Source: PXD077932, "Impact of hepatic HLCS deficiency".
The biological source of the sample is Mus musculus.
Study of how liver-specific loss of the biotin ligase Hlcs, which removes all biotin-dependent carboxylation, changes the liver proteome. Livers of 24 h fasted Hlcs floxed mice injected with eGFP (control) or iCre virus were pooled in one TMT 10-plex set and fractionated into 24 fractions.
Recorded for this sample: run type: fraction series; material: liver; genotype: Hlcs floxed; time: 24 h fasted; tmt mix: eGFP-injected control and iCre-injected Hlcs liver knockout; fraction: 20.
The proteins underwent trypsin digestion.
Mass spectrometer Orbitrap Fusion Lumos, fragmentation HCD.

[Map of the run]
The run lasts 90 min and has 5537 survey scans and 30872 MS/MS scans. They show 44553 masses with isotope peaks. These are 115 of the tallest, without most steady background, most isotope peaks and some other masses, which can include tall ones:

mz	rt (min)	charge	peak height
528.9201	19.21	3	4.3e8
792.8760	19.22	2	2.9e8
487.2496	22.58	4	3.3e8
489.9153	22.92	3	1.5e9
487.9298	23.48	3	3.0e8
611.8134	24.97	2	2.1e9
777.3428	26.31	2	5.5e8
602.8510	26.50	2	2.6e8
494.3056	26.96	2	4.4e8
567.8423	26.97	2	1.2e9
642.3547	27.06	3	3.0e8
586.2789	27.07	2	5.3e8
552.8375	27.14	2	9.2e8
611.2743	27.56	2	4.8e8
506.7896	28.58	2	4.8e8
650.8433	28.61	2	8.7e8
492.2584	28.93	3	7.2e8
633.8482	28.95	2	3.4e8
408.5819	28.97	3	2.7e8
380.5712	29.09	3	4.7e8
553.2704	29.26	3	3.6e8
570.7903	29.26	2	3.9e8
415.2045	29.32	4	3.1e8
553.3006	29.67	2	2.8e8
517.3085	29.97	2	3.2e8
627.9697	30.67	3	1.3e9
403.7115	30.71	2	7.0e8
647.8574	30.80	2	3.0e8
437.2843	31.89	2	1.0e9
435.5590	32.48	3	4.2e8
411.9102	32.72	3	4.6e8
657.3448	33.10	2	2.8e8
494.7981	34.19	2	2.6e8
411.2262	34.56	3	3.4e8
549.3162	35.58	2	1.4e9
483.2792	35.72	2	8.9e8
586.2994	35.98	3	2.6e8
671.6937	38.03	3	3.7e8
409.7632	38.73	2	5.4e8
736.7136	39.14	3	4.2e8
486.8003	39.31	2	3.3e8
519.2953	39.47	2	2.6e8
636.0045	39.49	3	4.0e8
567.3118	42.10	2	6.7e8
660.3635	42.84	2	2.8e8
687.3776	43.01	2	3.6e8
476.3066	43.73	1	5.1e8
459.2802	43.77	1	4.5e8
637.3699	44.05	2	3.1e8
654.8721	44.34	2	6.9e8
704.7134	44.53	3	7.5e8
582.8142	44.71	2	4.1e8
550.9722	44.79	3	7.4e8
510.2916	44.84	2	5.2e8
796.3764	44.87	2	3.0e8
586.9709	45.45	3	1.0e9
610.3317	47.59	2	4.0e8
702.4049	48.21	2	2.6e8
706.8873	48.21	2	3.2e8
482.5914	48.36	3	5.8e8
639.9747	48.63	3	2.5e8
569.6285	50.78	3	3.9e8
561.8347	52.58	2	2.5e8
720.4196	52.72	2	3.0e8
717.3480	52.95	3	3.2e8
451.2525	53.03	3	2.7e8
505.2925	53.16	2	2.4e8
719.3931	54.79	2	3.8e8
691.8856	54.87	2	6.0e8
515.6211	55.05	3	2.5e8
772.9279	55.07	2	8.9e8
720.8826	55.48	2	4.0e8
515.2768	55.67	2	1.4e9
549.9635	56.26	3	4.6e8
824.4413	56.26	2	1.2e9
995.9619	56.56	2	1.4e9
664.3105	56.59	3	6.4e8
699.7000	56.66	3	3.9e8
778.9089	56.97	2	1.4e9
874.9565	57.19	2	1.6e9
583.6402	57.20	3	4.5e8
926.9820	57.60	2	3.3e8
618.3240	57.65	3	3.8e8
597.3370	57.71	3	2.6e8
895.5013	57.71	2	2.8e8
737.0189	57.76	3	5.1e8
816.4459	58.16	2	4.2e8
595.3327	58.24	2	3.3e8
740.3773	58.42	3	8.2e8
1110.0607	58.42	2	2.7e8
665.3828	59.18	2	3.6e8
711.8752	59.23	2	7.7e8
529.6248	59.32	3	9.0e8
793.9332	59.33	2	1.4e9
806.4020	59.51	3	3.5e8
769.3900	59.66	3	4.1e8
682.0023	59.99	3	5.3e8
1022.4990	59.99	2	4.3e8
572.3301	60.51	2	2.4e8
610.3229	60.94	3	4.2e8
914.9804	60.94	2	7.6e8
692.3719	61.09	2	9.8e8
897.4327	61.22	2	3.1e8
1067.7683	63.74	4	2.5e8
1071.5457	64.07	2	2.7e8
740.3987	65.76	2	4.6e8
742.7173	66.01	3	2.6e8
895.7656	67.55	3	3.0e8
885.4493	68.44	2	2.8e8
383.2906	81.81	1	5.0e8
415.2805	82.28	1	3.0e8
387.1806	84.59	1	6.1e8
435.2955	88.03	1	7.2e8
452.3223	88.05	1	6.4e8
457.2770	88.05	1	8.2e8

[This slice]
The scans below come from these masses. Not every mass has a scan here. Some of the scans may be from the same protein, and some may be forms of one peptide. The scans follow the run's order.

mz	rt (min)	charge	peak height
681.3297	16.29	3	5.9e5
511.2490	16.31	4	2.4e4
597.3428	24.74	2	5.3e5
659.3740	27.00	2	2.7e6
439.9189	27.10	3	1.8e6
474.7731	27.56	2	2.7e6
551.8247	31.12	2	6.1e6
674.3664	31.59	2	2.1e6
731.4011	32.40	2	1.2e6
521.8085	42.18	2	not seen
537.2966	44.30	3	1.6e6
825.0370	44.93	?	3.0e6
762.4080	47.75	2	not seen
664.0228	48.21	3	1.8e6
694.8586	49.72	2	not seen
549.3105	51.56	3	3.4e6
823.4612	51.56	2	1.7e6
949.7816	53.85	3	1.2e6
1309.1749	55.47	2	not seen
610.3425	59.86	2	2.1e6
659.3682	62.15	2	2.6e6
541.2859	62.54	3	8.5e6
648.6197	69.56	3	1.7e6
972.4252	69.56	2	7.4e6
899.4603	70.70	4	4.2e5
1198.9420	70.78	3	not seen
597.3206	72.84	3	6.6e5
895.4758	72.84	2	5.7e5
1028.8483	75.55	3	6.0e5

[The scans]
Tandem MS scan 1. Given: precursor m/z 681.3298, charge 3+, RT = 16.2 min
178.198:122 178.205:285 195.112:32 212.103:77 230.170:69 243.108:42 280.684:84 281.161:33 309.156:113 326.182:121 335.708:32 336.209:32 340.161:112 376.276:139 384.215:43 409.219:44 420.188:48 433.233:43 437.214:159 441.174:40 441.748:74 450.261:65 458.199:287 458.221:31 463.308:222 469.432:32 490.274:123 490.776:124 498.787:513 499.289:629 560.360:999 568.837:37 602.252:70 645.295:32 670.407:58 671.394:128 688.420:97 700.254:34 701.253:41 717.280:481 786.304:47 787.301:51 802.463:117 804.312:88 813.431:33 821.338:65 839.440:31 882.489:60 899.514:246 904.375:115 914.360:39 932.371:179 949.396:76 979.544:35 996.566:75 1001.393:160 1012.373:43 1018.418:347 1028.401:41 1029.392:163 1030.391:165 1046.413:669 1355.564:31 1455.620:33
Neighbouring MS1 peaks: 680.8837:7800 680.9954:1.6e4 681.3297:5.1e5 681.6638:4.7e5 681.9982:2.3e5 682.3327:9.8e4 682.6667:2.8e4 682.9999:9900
Peak labels: 560.360: y3 | 1046.413: b10 | 499.289: y7^2+i | 498.787: y7^2 | 717.280: b7 | 1018.418: a10 | 458.199: b4 | 899.514: y6 | 463.308: y2 | 932.371: b9 | 1030.391: b10-NH3+i | 1029.392: b10-NH3 | 437.214: internal QNPP | 376.276: y1 | 671.394: y4-NH3 | 490.776: y7-NH3^2+i | 490.274: y7-NH3^2 | 802.463: y5 | 904.375: a9 | 309.156: internal NPP | 340.161: internal QNP | 688.420: y4 | 804.312: b8 | 280.684: y3^2 | 212.103: internal NP | 996.566: y7 | 441.748: y6-NH3^2 | 602.252: b6 | 230.170: intact tag | 450.261: y6^2 | 882.489: y6-NH3 | 670.407: y4-H2O | 786.304: b8-H2O | 243.108: internal QN | 1028.401: b10-H2O | 441.174: b4-NH3 | 914.360: b9-H2O | 979.544: y7-NH3 | 700.254: b7-NH3 | 195.112: internal PP | 335.708: y4-H2O^2
Peptide matches: {"RDADSGDSQNPPNQPSK(tmt)": 0.99}
Protein: Trans-Golgi network integral membrane protein 1 (Tgoln1, Q62313) (or a close relative)

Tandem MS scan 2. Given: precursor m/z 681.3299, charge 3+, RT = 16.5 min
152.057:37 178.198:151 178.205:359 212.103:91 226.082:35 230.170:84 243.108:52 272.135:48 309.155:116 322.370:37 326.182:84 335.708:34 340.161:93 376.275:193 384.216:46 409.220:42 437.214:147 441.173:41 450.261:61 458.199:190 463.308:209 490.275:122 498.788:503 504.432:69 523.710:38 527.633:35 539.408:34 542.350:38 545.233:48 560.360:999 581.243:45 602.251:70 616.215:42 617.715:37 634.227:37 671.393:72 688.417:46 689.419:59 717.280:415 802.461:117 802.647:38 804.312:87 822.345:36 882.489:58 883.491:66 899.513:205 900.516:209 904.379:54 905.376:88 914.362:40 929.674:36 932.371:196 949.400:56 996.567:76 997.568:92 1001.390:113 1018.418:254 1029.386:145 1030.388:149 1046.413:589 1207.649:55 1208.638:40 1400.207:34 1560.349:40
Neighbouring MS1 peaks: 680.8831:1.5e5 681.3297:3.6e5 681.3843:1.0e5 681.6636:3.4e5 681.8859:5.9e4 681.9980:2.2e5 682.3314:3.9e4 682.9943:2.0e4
The same precursor as scan 1 and at about the same time. Shared peaks include scan 1's y2, y3, y4, y5, y6, y6^2, y7 and y7^2.
Peak labels: 560.360: y3 | 1046.413: b10 | 498.788: y7^2 | 717.280: b7 | 1018.418: a10 | 900.516: y6+i | 463.308: y2 | 899.513: y6 | 932.371: b9 | 376.275: y1 | 458.199: b4 | 1030.388: b10-NH3+i | 437.214: internal QNPP | 1029.386: b10-NH3 | 490.275: y7-NH3^2 | 802.461: y5 | 309.155: internal NPP | 340.161: internal QNP | 997.568: y7+i | 212.103: internal NP | 804.312: b8 | 230.170: intact tag | 996.567: y7 | 671.393: y4-NH3 | 602.251: b6 | 450.261: y6^2 | 882.489: y6-NH3 | 904.379: a9 | 243.108: internal QN | 545.233: b5 | 272.135: b2 | 688.417: y4 | 441.173: b4-NH3 | 914.362: b9-H2O | 523.710: b10^2 | 542.350: y3-H2O | 335.708: y4-H2O^2
Peptide matches: {"RDADSGDSQNPPNQPSK(tmt)": 0.99}
Protein: Trans-Golgi network integral membrane protein 1 (Tgoln1, Q62313) (or a close relative)

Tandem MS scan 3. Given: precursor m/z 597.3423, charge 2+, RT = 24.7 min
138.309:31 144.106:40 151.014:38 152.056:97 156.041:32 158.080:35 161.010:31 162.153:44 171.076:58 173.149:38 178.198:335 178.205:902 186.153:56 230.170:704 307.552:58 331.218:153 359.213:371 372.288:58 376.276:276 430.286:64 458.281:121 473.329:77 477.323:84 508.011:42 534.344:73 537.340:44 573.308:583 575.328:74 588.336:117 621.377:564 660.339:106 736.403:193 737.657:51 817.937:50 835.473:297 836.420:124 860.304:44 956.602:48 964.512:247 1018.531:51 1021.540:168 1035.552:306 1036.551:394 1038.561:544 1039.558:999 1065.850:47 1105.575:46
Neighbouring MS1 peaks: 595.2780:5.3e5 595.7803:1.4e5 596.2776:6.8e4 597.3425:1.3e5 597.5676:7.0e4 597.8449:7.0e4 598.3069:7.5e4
Peak labels: 230.170: intact tag | 573.308: b3 | 621.377: y4 | 359.213: b1 | 835.473: y6 | 376.276: y1 | 736.403: y5 | 331.218: a1 | 458.281: b2 | 588.336: parent-H2O^2 | 660.339: b4 | 477.323: y2 | 534.344: y3 | 430.286: a2
Peptide matches: {"(tmt)-EVDSGTK(tmt)": 0.99}
Protein: LIM domain-containing protein 2 (Limd2, Q8BGB5)

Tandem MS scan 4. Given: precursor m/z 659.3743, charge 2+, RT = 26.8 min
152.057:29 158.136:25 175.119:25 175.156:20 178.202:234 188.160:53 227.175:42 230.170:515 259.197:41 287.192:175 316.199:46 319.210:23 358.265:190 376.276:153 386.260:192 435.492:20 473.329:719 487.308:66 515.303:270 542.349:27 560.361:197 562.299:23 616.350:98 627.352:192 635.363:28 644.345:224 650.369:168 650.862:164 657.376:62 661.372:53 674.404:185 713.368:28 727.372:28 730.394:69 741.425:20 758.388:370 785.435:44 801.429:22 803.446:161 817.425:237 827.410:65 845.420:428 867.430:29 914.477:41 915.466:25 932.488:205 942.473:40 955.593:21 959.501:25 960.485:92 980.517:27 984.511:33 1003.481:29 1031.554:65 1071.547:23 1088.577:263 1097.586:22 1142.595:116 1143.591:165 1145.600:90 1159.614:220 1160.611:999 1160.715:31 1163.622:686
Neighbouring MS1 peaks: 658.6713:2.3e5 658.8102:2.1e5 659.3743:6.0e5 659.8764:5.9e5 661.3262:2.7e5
Peak labels: 473.329: y2 | 230.170: intact tag | 845.420: b6 | 758.388: b5 | 515.303: b3 | 817.425: a6 | 644.345: b4 | 932.488: y6 | 560.361: y3 | 386.260: b2 | 358.265: a2 | 674.404: y4 | 287.192: b1 | 650.369: parent-H2O^2 | 650.862: parent-NH3^2 | 803.446: y5 | 376.276: y1 | 616.350: a4 | 730.394: a5 | 487.308: a3 | 1031.554: y7 | 827.410: b6-H2O | 657.376: y4-NH3 | 785.435: y5-H2O | 259.197: a1 | 914.477: y6-H2O | 942.473: b7 | 542.349: y3-H2O | 915.466: y6-NH3
Peptide matches: {"(tmt)-GVEENSPK(tmt)": 0.99}
Protein: Uncharacterized aarF domain-containing protein kinase 5 (Adck5, Q80V03)

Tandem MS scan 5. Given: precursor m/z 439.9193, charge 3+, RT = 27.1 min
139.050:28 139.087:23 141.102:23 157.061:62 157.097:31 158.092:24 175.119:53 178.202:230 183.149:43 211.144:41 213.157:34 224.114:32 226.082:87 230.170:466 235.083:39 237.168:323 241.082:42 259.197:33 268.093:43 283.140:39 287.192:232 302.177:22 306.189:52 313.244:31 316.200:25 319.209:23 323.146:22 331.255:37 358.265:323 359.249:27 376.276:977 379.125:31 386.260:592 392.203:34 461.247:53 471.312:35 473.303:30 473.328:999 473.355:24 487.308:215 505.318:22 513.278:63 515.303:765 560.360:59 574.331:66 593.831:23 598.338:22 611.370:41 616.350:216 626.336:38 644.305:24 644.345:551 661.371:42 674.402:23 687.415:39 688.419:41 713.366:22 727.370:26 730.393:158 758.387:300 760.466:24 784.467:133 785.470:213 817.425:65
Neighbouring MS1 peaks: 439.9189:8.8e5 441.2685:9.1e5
Same neutral mass as scan 4, at another charge and at about the same time. The peaks in common include scan 4's b2, b3, b4, b5, y1, y2, y3 and y4.
Peak labels: 473.328: y2 | 376.276: y1 | 515.303: b3 | 386.260: b2 | 644.345: b4 | 230.170: intact tag | 237.168: y2^2 | 358.265: a2 | 758.387: b5 | 287.192: b1 | 616.350: a4 | 487.308: a3 | 730.393: a5 | 560.360: y3 | 626.336: b4-H2O | 259.197: a1 | 359.249: y1-NH3 | 674.402: y4
Peptide matches: {"(tmt)-GVEENSPK(tmt)": 0.99}
Protein: Uncharacterized aarF domain-containing protein kinase 5 (Adck5, Q80V03)

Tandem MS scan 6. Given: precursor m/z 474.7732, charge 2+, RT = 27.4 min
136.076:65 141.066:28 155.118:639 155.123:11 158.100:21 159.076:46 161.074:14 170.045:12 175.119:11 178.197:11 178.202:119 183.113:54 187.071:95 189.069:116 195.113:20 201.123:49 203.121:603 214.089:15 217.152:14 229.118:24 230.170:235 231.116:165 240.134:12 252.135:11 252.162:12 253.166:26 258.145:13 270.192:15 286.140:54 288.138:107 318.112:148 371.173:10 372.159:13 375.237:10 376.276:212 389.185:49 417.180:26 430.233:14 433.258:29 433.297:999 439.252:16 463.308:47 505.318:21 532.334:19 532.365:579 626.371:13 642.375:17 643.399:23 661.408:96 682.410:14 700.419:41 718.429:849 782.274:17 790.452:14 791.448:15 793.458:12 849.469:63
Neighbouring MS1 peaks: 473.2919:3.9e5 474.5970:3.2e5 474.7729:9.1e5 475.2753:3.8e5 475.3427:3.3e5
Peak labels: 433.297: y2 | 718.429: y5 | 203.121: a2 | 532.365: y3 | 230.170: intact tag | 376.276: y1 | 231.116: b2 | 318.112: internal MGE | 189.069: internal MG | 288.138: b3 | 661.408: y4 | 187.071: internal GE | 849.469: y6 | 286.140: internal GEV | 389.185: a4 | 201.123: internal EV-CO | 159.076: internal GE-CO | 700.419: y5-H2O | 417.180: b4 | 229.118: internal EV | 643.399: y4-H2O | 161.074: internal MG-CO
Peptide matches: {"VMGEVGK(tmt)": 0.99}
Protein: ATP-citrate synthase (Acly, Q91V92)

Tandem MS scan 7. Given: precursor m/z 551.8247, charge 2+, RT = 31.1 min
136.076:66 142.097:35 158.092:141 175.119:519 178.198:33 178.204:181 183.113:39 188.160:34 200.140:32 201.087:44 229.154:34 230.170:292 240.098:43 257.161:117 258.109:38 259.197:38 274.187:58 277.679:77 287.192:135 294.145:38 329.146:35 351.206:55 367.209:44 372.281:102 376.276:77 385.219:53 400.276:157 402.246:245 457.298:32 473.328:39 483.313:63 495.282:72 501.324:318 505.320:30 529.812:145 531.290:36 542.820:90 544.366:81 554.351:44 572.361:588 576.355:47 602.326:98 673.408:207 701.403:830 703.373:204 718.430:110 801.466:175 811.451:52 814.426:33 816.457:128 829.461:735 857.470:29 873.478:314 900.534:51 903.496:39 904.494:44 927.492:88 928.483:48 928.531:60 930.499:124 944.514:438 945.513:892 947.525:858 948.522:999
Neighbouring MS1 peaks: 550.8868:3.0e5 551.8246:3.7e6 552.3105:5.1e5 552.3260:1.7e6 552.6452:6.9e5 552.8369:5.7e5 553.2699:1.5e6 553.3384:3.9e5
Peak labels: 701.403: b5 | 829.461: b6 | 572.361: b4 | 175.119: y1 | 501.324: b3 | 230.170: intact tag | 402.246: y3 | 673.408: a5 | 703.373: y6 | 801.466: a6 | 400.276: b2 | 158.092: y1-NH3 | 287.192: b1 | 816.457: y7 | 257.161: y2-NH3 | 372.281: a2 | 602.326: y5 | 542.820: parent-H2O^2 | 544.366: a4 | 483.313: b3-H2O | 928.531: b7 | 274.187: y2 | 385.219: y3-NH3 | 811.451: b6-H2O | 900.534: a7 | 554.351: b4-H2O | 201.087: internal AE | 240.098: internal EQ-H2O | 473.328: a3 | 258.109: internal EQ | 259.197: a1 | 531.290: y4 | 329.146: internal AEQ
Peptide matches: {"(tmt)-GLTAEQVR": 0.99}
Protein: COMM domain-containing protein 7 (Commd7, Q8BG94)

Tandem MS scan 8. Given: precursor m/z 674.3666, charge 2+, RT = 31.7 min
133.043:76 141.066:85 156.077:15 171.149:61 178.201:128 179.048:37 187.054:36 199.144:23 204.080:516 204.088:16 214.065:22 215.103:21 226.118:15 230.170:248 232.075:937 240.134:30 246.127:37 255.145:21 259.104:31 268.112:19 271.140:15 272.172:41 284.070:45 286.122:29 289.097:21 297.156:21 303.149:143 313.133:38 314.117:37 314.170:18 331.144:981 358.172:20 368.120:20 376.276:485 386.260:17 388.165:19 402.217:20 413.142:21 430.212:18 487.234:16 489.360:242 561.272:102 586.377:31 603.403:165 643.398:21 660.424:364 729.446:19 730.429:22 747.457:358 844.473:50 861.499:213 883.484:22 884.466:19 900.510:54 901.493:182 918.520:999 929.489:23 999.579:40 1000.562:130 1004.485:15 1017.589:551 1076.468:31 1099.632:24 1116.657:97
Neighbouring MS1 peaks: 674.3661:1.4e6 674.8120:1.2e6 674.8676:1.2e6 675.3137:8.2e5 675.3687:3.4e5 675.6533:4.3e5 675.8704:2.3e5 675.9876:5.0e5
Peak labels: 918.520: y7 | 331.144: b3 | 232.075: b2 | 1017.589: y8 | 204.080: a2 | 376.276: y1 | 660.424: y4 | 747.457: y5 | 230.170: intact tag | 489.360: y2 | 861.499: y6 | 901.493: y7-NH3 | 603.403: y3 | 303.149: a3 | 1000.562: y8-NH3 | 1116.657: y9 | 133.043: a1 | 171.149: internal VV-CO | 900.510: y7-H2O | 844.473: y6-NH3 | 999.579: y8-H2O | 313.133: b3-H2O | 259.104: internal GNS | 586.377: y3-NH3 | 1099.632: y9-NH3 | 199.144: internal VV | 730.429: y5-NH3 | 214.065: b2-H2O | 643.398: y4-NH3 | 402.217: a4 | 358.172: internal VGNS | 729.446: y5-H2O | 430.212: b4 | 487.234: b5 | 271.140: internal VGN
Peptide matches: {"C(cam)AVVGNSGNLK(tmt)": 0.99}
Protein: CMP-N-acetylneuraminate-beta-galactosamide-alpha-2,3-sialyltransferase 1 (St3gal1, P54751)

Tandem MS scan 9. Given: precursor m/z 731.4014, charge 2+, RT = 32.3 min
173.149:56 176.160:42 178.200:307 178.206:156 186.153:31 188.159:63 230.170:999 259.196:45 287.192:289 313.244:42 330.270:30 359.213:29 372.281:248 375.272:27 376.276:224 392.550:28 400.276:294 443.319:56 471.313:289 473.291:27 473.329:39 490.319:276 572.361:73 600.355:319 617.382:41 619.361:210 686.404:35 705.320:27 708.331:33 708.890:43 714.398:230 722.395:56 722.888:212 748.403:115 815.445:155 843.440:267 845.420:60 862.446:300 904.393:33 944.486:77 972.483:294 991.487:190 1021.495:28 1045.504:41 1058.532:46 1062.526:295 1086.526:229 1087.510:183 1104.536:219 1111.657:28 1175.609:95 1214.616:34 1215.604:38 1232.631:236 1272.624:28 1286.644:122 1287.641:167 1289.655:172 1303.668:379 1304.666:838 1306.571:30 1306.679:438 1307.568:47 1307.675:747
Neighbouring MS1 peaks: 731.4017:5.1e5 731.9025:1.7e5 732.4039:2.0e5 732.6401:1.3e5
Peak labels: 230.170: intact tag | 600.355: b4 | 862.446: y5 | 1062.526: y7 | 972.483: b7 | 400.276: b2 | 287.192: b1 | 471.313: b3 | 490.319: y2 | 843.440: b6 | 372.281: a2 | 714.398: b5 | 1086.526: b8 | 376.276: y1 | 722.888: parent-NH3^2 | 619.361: y3 | 991.487: y6 | 815.445: a6 | 748.403: y4 | 1175.609: y8 | 944.486: a7 | 572.361: a4 | 845.420: y5-NH3 | 722.395: parent-H2O^2 | 443.319: a3 | 1058.532: a8 | 259.196: a1 | 1045.504: y7-NH3 | 686.404: a5 | 473.291: y2-NH3
Peptide matches: {"(tmt)-GLAENEENK(tmt)": 0.99}
Protein: Membralin (Tmem259, Q8CIV2)

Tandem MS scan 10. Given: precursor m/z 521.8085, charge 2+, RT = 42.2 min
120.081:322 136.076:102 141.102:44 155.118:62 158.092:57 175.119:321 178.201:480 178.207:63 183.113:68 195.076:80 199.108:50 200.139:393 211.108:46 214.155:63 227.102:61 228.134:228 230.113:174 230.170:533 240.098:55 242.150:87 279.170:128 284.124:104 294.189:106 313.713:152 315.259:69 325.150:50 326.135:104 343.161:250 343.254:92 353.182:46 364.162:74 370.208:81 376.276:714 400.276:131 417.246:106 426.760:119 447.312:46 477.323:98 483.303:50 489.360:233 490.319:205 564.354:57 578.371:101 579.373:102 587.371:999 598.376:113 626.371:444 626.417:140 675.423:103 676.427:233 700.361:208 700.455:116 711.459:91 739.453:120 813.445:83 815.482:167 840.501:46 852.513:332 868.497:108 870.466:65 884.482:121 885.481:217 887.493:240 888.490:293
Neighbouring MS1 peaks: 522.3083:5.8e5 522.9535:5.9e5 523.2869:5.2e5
Peak labels: 230.170: intact tag | 626.371: b4 | 175.119: y1 | 700.361: y6 | 400.276: b2 | 739.453: b5 | 598.376: a4 | 868.497: b6 | 417.246: y3 | 343.254: b1 | 711.459: a5 | 315.259: a1 | 158.092: y1-NH3 | 840.501: a6
Peptide matches: {"(tmt)-LGPEIER": 0.95}
Protein: Alpha-N-acetylgalactosaminide alpha-2,6-sialyltransferase 6 (St6galnac6, Q9JM95)

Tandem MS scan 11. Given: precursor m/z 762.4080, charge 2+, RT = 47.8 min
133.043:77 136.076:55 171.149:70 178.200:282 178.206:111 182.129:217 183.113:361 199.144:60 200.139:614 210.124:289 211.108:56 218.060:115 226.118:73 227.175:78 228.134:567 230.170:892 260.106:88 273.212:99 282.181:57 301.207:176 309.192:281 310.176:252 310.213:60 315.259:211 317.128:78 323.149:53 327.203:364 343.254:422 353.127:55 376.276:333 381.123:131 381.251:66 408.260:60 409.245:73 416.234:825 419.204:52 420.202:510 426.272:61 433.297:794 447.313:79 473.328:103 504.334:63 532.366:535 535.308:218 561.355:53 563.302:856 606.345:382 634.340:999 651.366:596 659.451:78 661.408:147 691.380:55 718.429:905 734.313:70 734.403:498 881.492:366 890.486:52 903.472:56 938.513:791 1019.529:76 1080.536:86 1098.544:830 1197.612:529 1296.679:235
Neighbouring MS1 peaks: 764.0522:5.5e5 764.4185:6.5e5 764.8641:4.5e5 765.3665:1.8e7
Peak labels: 718.429: y5 | 230.170: intact tag | 1098.544: y8 | 433.297: y2 | 938.513: y7 | 200.139: a2 | 228.134: b2 | 532.366: y3 | 1197.612: y9 | 881.492: y6 | 327.203: b3 | 376.276: y1 | 210.124: b2-H2O | 309.192: b3-H2O | 310.176: b3-NH3 | 1296.679: y10 | 661.408: y4 | 381.123: internal C(cam)GY | 218.060: internal C(cam)G | 260.106: internal VC(cam) | 1080.536: y8-H2O | 317.128: internal VC(cam)G | 133.043: imm. C(cam) | 409.245: b4-NH3 | 171.149: internal VV-CO | 426.272: b4 | 408.260: b4-H2O | 199.144: internal VV | 211.108: b2-NH3 | 136.076: imm. Y
Peptide matches: {"QVVVC(cam)GYGEVGK(tmt)": 0.99}
Protein: S-adenosylhomocysteine hydrolase-like protein 1 (Ahcyl1, Q80SW1) (or a close relative)

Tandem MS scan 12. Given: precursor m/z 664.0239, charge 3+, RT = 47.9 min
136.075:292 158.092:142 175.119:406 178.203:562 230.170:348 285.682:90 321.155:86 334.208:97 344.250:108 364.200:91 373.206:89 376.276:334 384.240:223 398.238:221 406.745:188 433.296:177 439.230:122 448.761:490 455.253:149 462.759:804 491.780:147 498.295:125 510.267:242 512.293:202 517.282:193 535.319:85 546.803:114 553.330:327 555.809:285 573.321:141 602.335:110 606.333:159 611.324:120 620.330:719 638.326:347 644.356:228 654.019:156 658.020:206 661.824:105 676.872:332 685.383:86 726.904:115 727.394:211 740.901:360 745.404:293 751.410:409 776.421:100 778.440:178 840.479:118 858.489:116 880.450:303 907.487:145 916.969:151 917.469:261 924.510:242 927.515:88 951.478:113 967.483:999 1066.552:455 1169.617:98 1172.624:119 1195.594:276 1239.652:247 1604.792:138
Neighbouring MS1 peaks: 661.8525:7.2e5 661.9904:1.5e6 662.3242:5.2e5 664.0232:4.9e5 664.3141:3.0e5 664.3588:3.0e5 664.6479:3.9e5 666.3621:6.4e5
Peak labels: 967.483: y8 | 462.759: b6^2 | 620.330: b9^2 | 1066.552: y9 | 751.410: y6 | 175.119: y1 | 740.901: b11^2 | 230.170: intact tag | 638.326: y5 | 676.872: b10^2 | 553.330: b3-NH3 | 880.450: y7 | 136.075: imm. Y | 555.809: b8^2 | 1195.594: y10 | 1239.652: b9 | 510.267: y4 | 924.510: b6 | 398.238: b5^2 | 658.020: parent-H2O^3 | 512.293: b7^2 | 778.440: b5-NH3 | 907.487: b6-NH3 | 158.092: y1-NH3 | 1604.792: y14 | 439.230: y3 | 611.324: b9-H2O^2 | 546.803: b8-H2O^2 | 776.421: b12^2 | 334.208: b4^2 | 285.682: b3^2 | 321.155: y2-NH3
Peptide matches: {"(tmt)-RPSPQEVSELQATYR": 0.99}
Protein: Activating signal cointegrator 1 (Trip4, Q9QXN3)

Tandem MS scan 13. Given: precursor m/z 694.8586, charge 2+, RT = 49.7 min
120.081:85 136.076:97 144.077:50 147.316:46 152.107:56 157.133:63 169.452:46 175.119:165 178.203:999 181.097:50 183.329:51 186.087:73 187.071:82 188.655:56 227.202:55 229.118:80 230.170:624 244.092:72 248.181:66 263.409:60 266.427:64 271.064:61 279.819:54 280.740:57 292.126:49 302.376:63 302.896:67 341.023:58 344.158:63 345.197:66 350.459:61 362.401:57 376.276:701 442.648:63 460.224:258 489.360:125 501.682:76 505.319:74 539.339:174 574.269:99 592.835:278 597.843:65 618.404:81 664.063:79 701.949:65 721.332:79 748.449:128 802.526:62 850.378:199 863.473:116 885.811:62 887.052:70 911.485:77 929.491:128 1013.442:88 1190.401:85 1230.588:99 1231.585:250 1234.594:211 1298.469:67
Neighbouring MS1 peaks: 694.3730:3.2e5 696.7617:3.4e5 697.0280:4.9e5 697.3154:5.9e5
Peak labels: 376.276: y1 | 230.170: intact tag | 460.224: b2 | 850.378: b6 | 539.339: y2 | 929.491: y6 | 574.269: b4 | 136.076: imm. Y | 1013.442: b7 | 120.081: imm. F | 721.332: b5 | 911.485: y6-H2O | 345.197: b1
Peptide matches: {"(tmt)-DDGGFEYK(tmt)": 0.99}
Protein: Coatomer subunit gamma-2 (Copg2, Q9QXK3)

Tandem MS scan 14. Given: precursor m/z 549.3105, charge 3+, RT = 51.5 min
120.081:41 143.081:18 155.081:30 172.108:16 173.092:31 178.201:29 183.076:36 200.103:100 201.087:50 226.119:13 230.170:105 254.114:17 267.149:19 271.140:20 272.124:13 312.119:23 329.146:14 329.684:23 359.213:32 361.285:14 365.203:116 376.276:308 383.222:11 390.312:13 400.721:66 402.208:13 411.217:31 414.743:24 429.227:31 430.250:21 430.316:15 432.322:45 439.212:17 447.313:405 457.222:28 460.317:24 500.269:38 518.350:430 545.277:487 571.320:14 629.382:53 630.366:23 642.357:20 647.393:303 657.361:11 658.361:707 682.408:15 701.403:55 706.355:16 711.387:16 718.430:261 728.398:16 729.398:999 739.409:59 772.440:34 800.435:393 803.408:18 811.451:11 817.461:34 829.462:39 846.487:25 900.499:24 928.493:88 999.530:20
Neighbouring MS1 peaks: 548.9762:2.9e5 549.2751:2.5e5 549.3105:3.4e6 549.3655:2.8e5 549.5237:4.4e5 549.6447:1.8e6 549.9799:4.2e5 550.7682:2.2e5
Peak labels: 729.398: b5 | 658.361: b4 | 545.277: b3 | 518.350: y3 | 447.313: y2 | 800.435: b6 | 376.276: y1 | 647.393: y4 | 718.430: y5 | 230.170: intact tag | 200.103: internal AQ | 928.493: b7 | 701.403: y5-NH3 | 629.382: y4-H2O | 201.087: internal AE | 829.462: y6-NH3 | 183.076: internal AE-H2O | 772.440: a6 | 359.213: b1 | 173.092: internal AE-CO | 846.487: y6 | 414.743: y6-H2O^2 | 900.499: y7-NH3 | 630.366: y4-NH3 | 430.250: b2 | 271.140: internal AAQ | 999.530: b8 | 143.081: internal AA | 254.114: internal AEA-H2O | 172.108: internal AQ-CO | 711.387: b5-H2O | 329.146: internal QAE | 272.124: internal AEA
Peptide matches: {"(tmt)-EADLAAQAEAAK(tmt)": 0.99}
Protein: Large ribosomal subunit protein uL11m (Mrpl11, Q9CQF0)

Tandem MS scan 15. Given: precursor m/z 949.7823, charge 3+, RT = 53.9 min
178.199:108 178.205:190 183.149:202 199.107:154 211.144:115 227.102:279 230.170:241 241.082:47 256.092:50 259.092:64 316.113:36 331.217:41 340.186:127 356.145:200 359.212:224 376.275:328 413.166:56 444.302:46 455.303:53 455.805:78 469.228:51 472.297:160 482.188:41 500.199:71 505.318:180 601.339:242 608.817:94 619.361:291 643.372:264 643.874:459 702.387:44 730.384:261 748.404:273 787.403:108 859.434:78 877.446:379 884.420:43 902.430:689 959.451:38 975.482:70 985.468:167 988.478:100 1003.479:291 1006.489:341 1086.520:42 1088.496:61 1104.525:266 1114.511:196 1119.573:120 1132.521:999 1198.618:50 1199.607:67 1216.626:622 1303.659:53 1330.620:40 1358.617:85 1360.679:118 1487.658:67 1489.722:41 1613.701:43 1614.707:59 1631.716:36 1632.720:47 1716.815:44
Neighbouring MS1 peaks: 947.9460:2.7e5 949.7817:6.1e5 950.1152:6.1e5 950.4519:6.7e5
Peak labels: 1132.521: b8 | 902.430: b6 | 1216.626: y8 | 877.446: y5 | 1006.489: y6 | 376.275: y1 | 619.361: y3 | 1003.479: b7 | 227.102: internal EP | 748.404: y4 | 1104.525: a8 | 730.384: b4 | 601.339: b3 | 230.170: intact tag | 359.212: b1 | 183.149: internal PL-CO | 356.145: internal EPE | 1114.511: b8-H2O | 505.318: y2 | 985.468: b7-H2O | 472.297: b2 | 199.107: internal EP-CO | 340.186: internal PLE | 1119.573: y7 | 1360.679: y10 | 211.144: internal PL | 787.403: b5 | 988.478: y6-H2O | 608.817: y8^2 | 1358.617: b10 | 859.434: y5-H2O | 500.199: internal PEEGS | 975.482: a7 | 1199.607: y8-NH3 | 1487.658: b11 | 259.092: internal EE | 1614.707: b13-H2O+i | 413.166: internal PEEG | 1303.659: y9 | 469.228: internal PLEE | 1198.618: y8-H2O | 241.082: internal EE-H2O | 1632.720: b13+i | 444.302: a2 | 702.387: a4 | 1613.701: b13-H2O | 884.420: b6-H2O | 1489.722: y11 | 331.217: a1 | 1330.620: a10 | 316.113: internal EEG | 1631.716: b13
Peptide matches: {"(tmt)-EIEEGDTEPEEGSPLEEENEK(tmt)": 0.99}
Protein: Trans-Golgi network integral membrane protein 1 (Tgoln1, Q62313) (or a close relative)

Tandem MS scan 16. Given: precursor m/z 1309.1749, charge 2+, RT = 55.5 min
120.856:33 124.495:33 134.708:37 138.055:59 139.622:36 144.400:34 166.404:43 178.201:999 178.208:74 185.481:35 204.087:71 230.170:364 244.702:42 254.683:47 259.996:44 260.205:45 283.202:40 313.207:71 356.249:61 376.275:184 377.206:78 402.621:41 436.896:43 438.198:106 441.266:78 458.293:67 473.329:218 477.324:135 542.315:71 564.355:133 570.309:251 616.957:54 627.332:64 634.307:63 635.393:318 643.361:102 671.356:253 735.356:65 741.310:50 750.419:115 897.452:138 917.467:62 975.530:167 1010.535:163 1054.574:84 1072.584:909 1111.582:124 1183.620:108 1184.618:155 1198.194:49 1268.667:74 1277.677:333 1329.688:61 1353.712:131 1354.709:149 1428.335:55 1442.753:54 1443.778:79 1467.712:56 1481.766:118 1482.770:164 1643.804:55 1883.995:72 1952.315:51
Peak labels: 1072.584: y8 | 230.170: intact tag | 635.393: y4 | 671.356: b5-CH4SO | 570.309: b4-CH4SO | 376.275: y1 | 975.530: y7 | 1482.770: b12-CH4SO+i | 1010.535: b8-CH4SO | 1184.618: y9-NH3+i | 1354.709: b11-CH4SO+i | 897.452: b7-CH4SO | 477.324: y2 | 564.355: y3 | 1353.712: b11-CH4SO | 1111.582: b9-CH4SO | 1481.766: b12-CH4SO | 750.419: y5 | 1183.620: y9-NH3 | 438.198: internal PPQD | 1054.574: y8-H2O | 441.266: b3-CH4SO | 377.206: b1 | 735.356: b5 | 634.307: b4 | 1329.688: y10
Peptide matches: {"(tmt)-M(ox)AGETPELTLEQPPQDASTK(tmt)": 0.99}
Protein: Apoptosis regulator BAX (Bax, Q07813)

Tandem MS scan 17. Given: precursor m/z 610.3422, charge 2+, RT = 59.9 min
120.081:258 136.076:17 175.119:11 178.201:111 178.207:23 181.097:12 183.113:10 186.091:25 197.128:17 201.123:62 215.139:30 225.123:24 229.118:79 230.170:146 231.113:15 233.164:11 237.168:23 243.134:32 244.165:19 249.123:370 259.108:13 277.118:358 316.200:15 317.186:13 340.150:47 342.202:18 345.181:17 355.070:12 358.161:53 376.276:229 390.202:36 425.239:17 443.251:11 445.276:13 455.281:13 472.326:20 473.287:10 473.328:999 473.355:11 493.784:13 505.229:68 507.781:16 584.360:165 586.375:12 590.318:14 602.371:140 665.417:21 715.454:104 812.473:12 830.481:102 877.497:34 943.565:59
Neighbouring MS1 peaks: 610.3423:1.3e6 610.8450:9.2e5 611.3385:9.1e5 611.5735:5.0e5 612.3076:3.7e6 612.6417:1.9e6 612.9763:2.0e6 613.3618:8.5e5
Peak labels: 473.328: y2 | 249.123: a2 | 277.118: b2 | 120.081: imm. F | 376.276: y1 | 584.360: y3-H2O | 230.170: intact tag | 602.371: y3 | 715.454: y4 | 830.481: y5 | 229.118: internal LD | 505.229: b4 | 201.123: internal LD-CO | 943.565: y6 | 358.161: internal ELD | 340.150: internal ELD-H2O | 390.202: b3 | 243.134: internal EL | 215.139: internal EL-CO | 225.123: internal EL-H2O | 342.202: internal LDI | 259.108: b2-H2O | 812.473: y5-H2O
Peptide matches: {"FELDIEPK(tmt)": 0.99}
Protein: Membralin (Tmem259, Q8CIV2)

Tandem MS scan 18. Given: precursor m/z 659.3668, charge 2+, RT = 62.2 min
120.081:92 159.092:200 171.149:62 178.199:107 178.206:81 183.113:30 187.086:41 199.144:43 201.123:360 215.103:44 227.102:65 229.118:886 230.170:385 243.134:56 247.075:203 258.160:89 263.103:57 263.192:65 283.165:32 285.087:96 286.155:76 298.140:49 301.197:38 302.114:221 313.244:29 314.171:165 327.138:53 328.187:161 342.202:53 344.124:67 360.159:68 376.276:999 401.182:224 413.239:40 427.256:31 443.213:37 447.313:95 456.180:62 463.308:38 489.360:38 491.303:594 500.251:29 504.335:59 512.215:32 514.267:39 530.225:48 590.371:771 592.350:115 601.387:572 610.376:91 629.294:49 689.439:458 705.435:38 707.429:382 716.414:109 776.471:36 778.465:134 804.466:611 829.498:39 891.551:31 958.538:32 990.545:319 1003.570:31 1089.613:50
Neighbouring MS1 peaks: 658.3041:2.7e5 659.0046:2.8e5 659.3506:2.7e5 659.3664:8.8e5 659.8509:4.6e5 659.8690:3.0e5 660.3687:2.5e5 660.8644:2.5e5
Peak labels: 376.276: y1 | 229.118: b2 | 590.371: y3 | 804.466: y5 | 491.303: y2 | 689.439: y4 | 230.170: intact tag | 201.123: a2 | 990.545: y6 | 401.182: internal VWD | 302.114: internal WD | 159.092: imm. W | 314.171: internal DVV | 328.187: b3 | 258.160: internal VW-CO | 286.155: internal VW | 171.149: internal VV-CO | 1089.613: y7 | 629.294: b5 | 530.225: internal EVWD | 215.103: internal DV | 199.144: internal VV | 514.267: b4 | 500.251: internal VWDV
Peptide matches: {"VEVWDVVDK(tmt)": 0.99}
Protein: Rab-like protein 6 (Rabl6, Q5U3K5)

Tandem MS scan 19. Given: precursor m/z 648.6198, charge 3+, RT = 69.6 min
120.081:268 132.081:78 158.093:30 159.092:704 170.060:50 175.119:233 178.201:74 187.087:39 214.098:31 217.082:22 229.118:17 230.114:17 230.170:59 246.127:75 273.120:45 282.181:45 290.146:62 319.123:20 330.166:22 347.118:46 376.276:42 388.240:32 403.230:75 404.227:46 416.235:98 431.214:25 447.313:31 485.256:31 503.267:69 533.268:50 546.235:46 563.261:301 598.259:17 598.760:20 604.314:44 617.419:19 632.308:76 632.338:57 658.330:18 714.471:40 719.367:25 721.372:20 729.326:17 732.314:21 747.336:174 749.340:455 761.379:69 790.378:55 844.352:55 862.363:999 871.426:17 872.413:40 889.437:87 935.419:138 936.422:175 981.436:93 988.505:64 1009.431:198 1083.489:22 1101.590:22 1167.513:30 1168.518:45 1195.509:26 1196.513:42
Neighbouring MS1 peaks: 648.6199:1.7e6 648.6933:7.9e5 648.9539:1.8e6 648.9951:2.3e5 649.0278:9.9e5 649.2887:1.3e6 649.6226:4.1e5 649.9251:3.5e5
Peak labels: 862.363: b6 | 159.092: imm. W | 749.340: y5 | 563.261: y4 | 120.081: imm. F | 175.119: y1 | 1009.431: b7 | 747.336: b5 | 935.419: y6 | 416.235: b2 | 981.436: a7 | 632.308: b4 | 403.230: y3 | 503.267: b3 | 290.146: y2 | 230.170: intact tag | 844.352: b6-H2O | 546.235: y4-NH3 | 347.118: internal WC(cam) | 273.120: y2-NH3 | 604.314: a4 | 388.240: a2 | 485.256: b3-H2O | 158.093: y1-NH3 | 1167.513: a8 | 1195.509: b8 | 217.082: internal ES | 732.314: y5-NH3 | 319.123: internal WC(cam)-CO | 229.118: internal ID | 729.326: b5-H2O
Peptide matches: {"(tmt)-GESEDDFWWC(cam)IDR": 0.99}
Protein: S-adenosylhomocysteine hydrolase-like protein 1 (Ahcyl1, Q80SW1) (or a close relative)

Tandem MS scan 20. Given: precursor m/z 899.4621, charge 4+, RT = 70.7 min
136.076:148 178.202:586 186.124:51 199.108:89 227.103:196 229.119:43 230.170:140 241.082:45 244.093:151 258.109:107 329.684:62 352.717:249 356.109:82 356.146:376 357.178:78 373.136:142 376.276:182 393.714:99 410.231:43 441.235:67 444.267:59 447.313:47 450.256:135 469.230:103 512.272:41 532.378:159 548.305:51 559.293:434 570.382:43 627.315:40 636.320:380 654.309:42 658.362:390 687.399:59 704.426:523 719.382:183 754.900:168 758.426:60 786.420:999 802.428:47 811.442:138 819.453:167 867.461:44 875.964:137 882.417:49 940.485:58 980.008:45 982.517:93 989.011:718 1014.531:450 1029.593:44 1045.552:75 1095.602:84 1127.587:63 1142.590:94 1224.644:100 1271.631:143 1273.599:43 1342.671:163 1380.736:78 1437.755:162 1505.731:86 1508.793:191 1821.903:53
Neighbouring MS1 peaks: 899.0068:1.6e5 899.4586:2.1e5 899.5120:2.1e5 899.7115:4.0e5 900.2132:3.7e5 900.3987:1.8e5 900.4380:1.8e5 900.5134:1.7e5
Peak labels: 786.420: b5 | 989.011: y16^2 | 704.426: y4 | 1014.531: b7 | 559.293: b3 | 658.362: b4 | 356.146: internal PEE | 352.717: y4^2 | 227.103: internal PE | 1508.793: y12 | 719.382: y11^2 | 376.276: y1 | 754.900: y12^2 | 819.453: y5 | 1342.671: b10 | 1437.755: y11 | 532.378: y2 | 244.093: internal DQ | 136.076: imm. Y | 1271.631: b9 | 373.136: internal DQE | 230.170: intact tag | 811.442: y13^2 | 875.964: y14^2 | 258.109: internal QE | 469.230: internal LPEE | 1224.644: y8 | 1142.590: b8 | 982.517: y6 | 199.108: internal PE-CO | 1505.731: b11 | 1095.602: y7 | 357.178: internal QID | 1380.736: y10 | 1045.552: y17^2 | 758.426: a5 | 687.399: y4-NH3 | 444.267: b2 | 940.485: y15^2 | 548.305: y7^2 | 802.428: y5-NH3 | 980.008: y16-H2O^2 | 229.119: internal ID | 410.231: y5^2
Peptide matches: {"(tmt)-DVDVQIDQEAYLPEEIAGGVEIYN(deam)GDRK(tmt)": 0.99}
Protein: V-type proton ATPase subunit E 1 (Atp6v1e1, P50518)

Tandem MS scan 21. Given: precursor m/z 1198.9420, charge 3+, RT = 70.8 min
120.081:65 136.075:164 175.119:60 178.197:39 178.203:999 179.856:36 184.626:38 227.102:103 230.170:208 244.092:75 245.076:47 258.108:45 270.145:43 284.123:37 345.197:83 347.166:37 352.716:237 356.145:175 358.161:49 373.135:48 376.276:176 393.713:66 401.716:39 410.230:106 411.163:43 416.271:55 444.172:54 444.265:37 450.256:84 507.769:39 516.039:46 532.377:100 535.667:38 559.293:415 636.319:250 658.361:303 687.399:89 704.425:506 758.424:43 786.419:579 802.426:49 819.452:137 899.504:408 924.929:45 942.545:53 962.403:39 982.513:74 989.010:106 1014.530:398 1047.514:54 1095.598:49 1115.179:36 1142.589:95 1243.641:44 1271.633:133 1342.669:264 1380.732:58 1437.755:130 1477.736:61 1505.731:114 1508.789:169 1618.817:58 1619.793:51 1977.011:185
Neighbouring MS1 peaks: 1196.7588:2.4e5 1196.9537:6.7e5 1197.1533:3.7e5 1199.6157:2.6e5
The same neutral mass as scan 20, at another charge and at about the same time. Recurring here: that scan's y5, y5^2, y6, y7, y10, y11, y12 and y16^2.
Peak labels: 786.419: b5 | 704.425: y4 | 559.293: b3 | 899.504: b6 | 1014.530: b7 | 658.361: b4 | 1342.669: b10 | 352.716: y4^2 | 230.170: intact tag | 1977.011: y16 | 376.276: y1 | 356.145: internal PEE | 1508.789: y12 | 136.075: imm. Y | 819.452: y5 | 1271.633: b9 | 1437.755: y11 | 1505.731: b11 | 410.230: y5^2 | 989.010: y16^2 | 227.102: internal PE | 532.377: y2 | 1142.589: b8 | 687.399: y4-NH3 | 345.197: b1 | 244.092: internal DQ | 982.513: y6 | 1477.736: a11 | 1380.732: y10 | 1618.817: b12 | 416.271: a2 | 444.172: internal DQEA | 1095.598: y7 | 802.426: y5-NH3 | 373.135: internal DQE | 258.108: internal QE | 1243.641: a9 | 758.424: a5 | 401.716: y5-NH3^2 | 444.265: b2
Peptide matches: {"(tmt)-DVDVQIDQEAYLPEEIAGGVEIYN(deam)GDRK(tmt)": 0.99}
Protein: V-type proton ATPase subunit E 1 (Atp6v1e1, P50518)

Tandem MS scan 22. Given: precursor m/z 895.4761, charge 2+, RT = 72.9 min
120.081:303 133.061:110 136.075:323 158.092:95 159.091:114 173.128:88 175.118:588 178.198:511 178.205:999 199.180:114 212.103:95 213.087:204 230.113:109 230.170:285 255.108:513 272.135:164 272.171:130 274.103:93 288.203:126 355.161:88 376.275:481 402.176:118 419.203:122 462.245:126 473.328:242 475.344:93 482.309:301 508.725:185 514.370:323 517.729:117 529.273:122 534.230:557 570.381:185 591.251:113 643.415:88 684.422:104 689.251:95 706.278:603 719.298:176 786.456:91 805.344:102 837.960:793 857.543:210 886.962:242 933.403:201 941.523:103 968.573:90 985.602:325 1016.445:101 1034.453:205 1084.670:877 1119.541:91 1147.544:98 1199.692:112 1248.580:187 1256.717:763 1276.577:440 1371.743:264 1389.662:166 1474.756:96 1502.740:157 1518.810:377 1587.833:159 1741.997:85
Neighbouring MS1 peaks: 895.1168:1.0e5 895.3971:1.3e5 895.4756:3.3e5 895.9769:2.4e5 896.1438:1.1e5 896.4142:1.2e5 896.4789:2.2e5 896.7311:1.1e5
Peak labels: 1084.670: y9 | 837.960: y14^2 | 1256.717: y11 | 706.278: b6 | 175.118: y1 | 534.230: b4 | 255.108: b2-NH3 | 1276.577: b11 | 1518.810: y13 | 985.602: y8 | 514.370: y4 | 120.081: imm. F | 1371.743: y12 | 886.962: parent-NH3^2 | 857.543: y7 | 1034.453: b9 | 933.403: b8 | 1248.580: a11 | 508.725: b9-H2O^2 | 1389.662: b12 | 272.135: b2 | 1502.740: b13 | 288.203: y2 | 419.203: b3 | 402.176: b3-NH3 | 517.729: b9^2 | 591.251: b5 | 1199.692: y10 | 230.113: internal QT | 805.344: b7 | 1016.445: b9-H2O | 1147.544: b10 | 1474.756: a13 | 689.251: b6-NH3 | 158.092: y1-NH3 | 212.103: internal QT-H2O | 1119.541: a10 | 968.573: y8-NH3 | 643.415: y5
Peptide matches: {"DRFDGDVQTLELLLR": 0.99}
Protein: Uncharacterized aarF domain-containing protein kinase 5 (Adck5, Q80V03)

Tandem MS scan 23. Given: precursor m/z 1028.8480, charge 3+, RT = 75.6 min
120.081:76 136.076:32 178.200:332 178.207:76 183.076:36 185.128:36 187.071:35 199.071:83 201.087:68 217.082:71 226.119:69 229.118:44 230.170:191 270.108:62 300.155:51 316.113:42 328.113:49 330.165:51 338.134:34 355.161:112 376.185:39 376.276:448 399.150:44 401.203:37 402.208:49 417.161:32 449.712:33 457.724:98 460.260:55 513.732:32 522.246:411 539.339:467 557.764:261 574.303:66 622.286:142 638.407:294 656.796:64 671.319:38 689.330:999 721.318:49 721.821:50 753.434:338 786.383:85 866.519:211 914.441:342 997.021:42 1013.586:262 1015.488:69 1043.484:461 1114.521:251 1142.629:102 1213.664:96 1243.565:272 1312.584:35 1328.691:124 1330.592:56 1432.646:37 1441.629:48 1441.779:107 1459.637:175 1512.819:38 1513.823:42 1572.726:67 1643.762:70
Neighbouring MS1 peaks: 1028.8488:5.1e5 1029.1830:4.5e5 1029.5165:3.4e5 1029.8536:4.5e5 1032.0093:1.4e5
Peak labels: 689.330: b4 | 539.339: y2 | 1043.484: b7 | 376.276: y1 | 914.441: b6 | 753.434: y4 | 638.407: y3 | 1243.565: b9 | 1013.586: y6 | 1114.521: b8 | 866.519: y5 | 230.170: intact tag | 1459.637: b11 | 1328.691: y9 | 355.161: internal PQE | 1441.779: y10 | 1142.629: y7 | 1213.664: y8 | 786.383: b5 | 199.071: internal ES-H2O | 120.081: imm. F | 217.082: internal ES | 1643.762: b13 | 1015.488: a7 | 226.119: internal PQ | 201.087: internal EA | 1572.726: b12 | 574.303: b3 | 1330.592: b10 | 460.260: b2 | 330.165: internal SEL | 300.155: internal ALD | 1441.629: b11-H2O | 229.118: internal LD | 1513.823: y11+i | 316.113: internal DAE | 376.185: internal FLD | 1512.819: y11 | 671.319: b4-H2O | 401.203: internal SELA | 185.128: internal LA | 183.076: internal EA-H2O | 1312.584: b10-H2O | 187.071: internal DA | 417.161: internal EAES | 136.076: imm. Y
Peptide matches: {"(tmt)-TENDPQEAESELALDAEFLDVYK(tmt)": 0.99}
Protein: Rab-like protein 6 (Rabl6, Q5U3K5)

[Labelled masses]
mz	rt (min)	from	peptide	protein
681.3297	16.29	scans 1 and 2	RDADSGDSQNPPNQPSK(tmt)	Tgoln1 (or a close relative)
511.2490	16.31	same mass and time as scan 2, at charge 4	RDADSGDSQNPPNQPSK(tmt)	Tgoln1 (or a close relative)
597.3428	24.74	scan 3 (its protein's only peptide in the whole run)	(tmt)-EVDSGTK(tmt)	Limd2 (rests on one peptide)
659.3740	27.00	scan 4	(tmt)-GVEENSPK(tmt)	Adck5
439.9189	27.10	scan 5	(tmt)-GVEENSPK(tmt)	Adck5
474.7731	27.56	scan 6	VMGEVGK(tmt)	Acly
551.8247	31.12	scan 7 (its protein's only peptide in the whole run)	(tmt)-GLTAEQVR	Commd7 (rests on one peptide)
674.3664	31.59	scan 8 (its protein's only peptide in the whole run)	C(cam)AVVGNSGNLK(tmt)	St3gal1 (rests on one peptide)
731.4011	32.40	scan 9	(tmt)-GLAENEENK(tmt)	Tmem259
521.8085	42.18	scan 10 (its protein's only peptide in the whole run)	(tmt)-LGPEIER	St6galnac6 (rests on one peptide)
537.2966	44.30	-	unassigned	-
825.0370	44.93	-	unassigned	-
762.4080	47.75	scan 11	QVVVC(cam)GYGEVGK(tmt)	Ahcyl1 (or a close relative)
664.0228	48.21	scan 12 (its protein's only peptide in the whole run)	(tmt)-RPSPQEVSELQATYR	Trip4 (rests on one peptide)
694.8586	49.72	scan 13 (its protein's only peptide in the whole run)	(tmt)-DDGGFEYK(tmt)	Copg2 (rests on one peptide)
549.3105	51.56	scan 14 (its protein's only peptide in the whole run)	(tmt)-EADLAAQAEAAK(tmt)	Mrpl11 (rests on one peptide)
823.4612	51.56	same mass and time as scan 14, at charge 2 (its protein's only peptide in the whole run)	(tmt)-EADLAAQAEAAK(tmt)	Mrpl11 (rests on one peptide)
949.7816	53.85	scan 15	(tmt)-EIEEGDTEPEEGSPLEEENEK(tmt)	Tgoln1 (or a close relative)
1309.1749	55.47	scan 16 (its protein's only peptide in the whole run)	(tmt)-M(ox)AGETPELTLEQPPQDASTK(tmt)	Bax (rests on one peptide)
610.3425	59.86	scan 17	FELDIEPK(tmt)	Tmem259
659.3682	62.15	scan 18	VEVWDVVDK(tmt)	Rabl6
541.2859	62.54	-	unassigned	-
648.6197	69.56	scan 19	(tmt)-GESEDDFWWC(cam)IDR	Ahcyl1 (or a close relative)
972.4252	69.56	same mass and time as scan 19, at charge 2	(tmt)-GESEDDFWWC(cam)IDR	Ahcyl1 (or a close relative)
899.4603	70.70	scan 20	(tmt)-DVDVQIDQEAYLPEEIAGGVEIYN(deam)GDRK(tmt)	Atp6v1e1
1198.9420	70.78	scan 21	(tmt)-DVDVQIDQEAYLPEEIAGGVEIYN(deam)GDRK(tmt)	Atp6v1e1
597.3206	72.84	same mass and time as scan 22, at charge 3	DRFDGDVQTLELLLR	Adck5
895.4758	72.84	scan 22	DRFDGDVQTLELLLR	Adck5
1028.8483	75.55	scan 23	(tmt)-TENDPQEAESELALDAEFLDVYK(tmt)	Rabl6

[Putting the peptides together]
- Scans 1, 2 and 15: 2 peptides of Trans-Golgi network integral membrane protein 1 (Tgoln1, Q62313). These scans cover residues 24-40 and 241-261 of its 353 residues. Each could also come from a close relative.
- Scans 4, 5 and 22: 2 peptides of Uncharacterized aarF domain-containing protein kinase 5 (Adck5, Q80V03). These scans cover residues 111-118 and 236-250 of its 582 residues.
- Scans 9 and 17: 2 peptides of Membralin (Tmem259, Q8CIV2). These scans cover residues 161-168 and 263-271 of its 574 residues.
- Scans 11 and 19: 2 peptides of S-adenosylhomocysteine hydrolase-like protein 1 (Ahcyl1, Q80SW1). These scans cover residues 202-214 and 313-324 of its 530 residues. Each could also come from a close relative.
- Scans 18 and 23: 2 peptides of Rab-like protein 6 (Rabl6, Q5U3K5). These scans cover residues 96-104 and 116-138 of its 725 residues.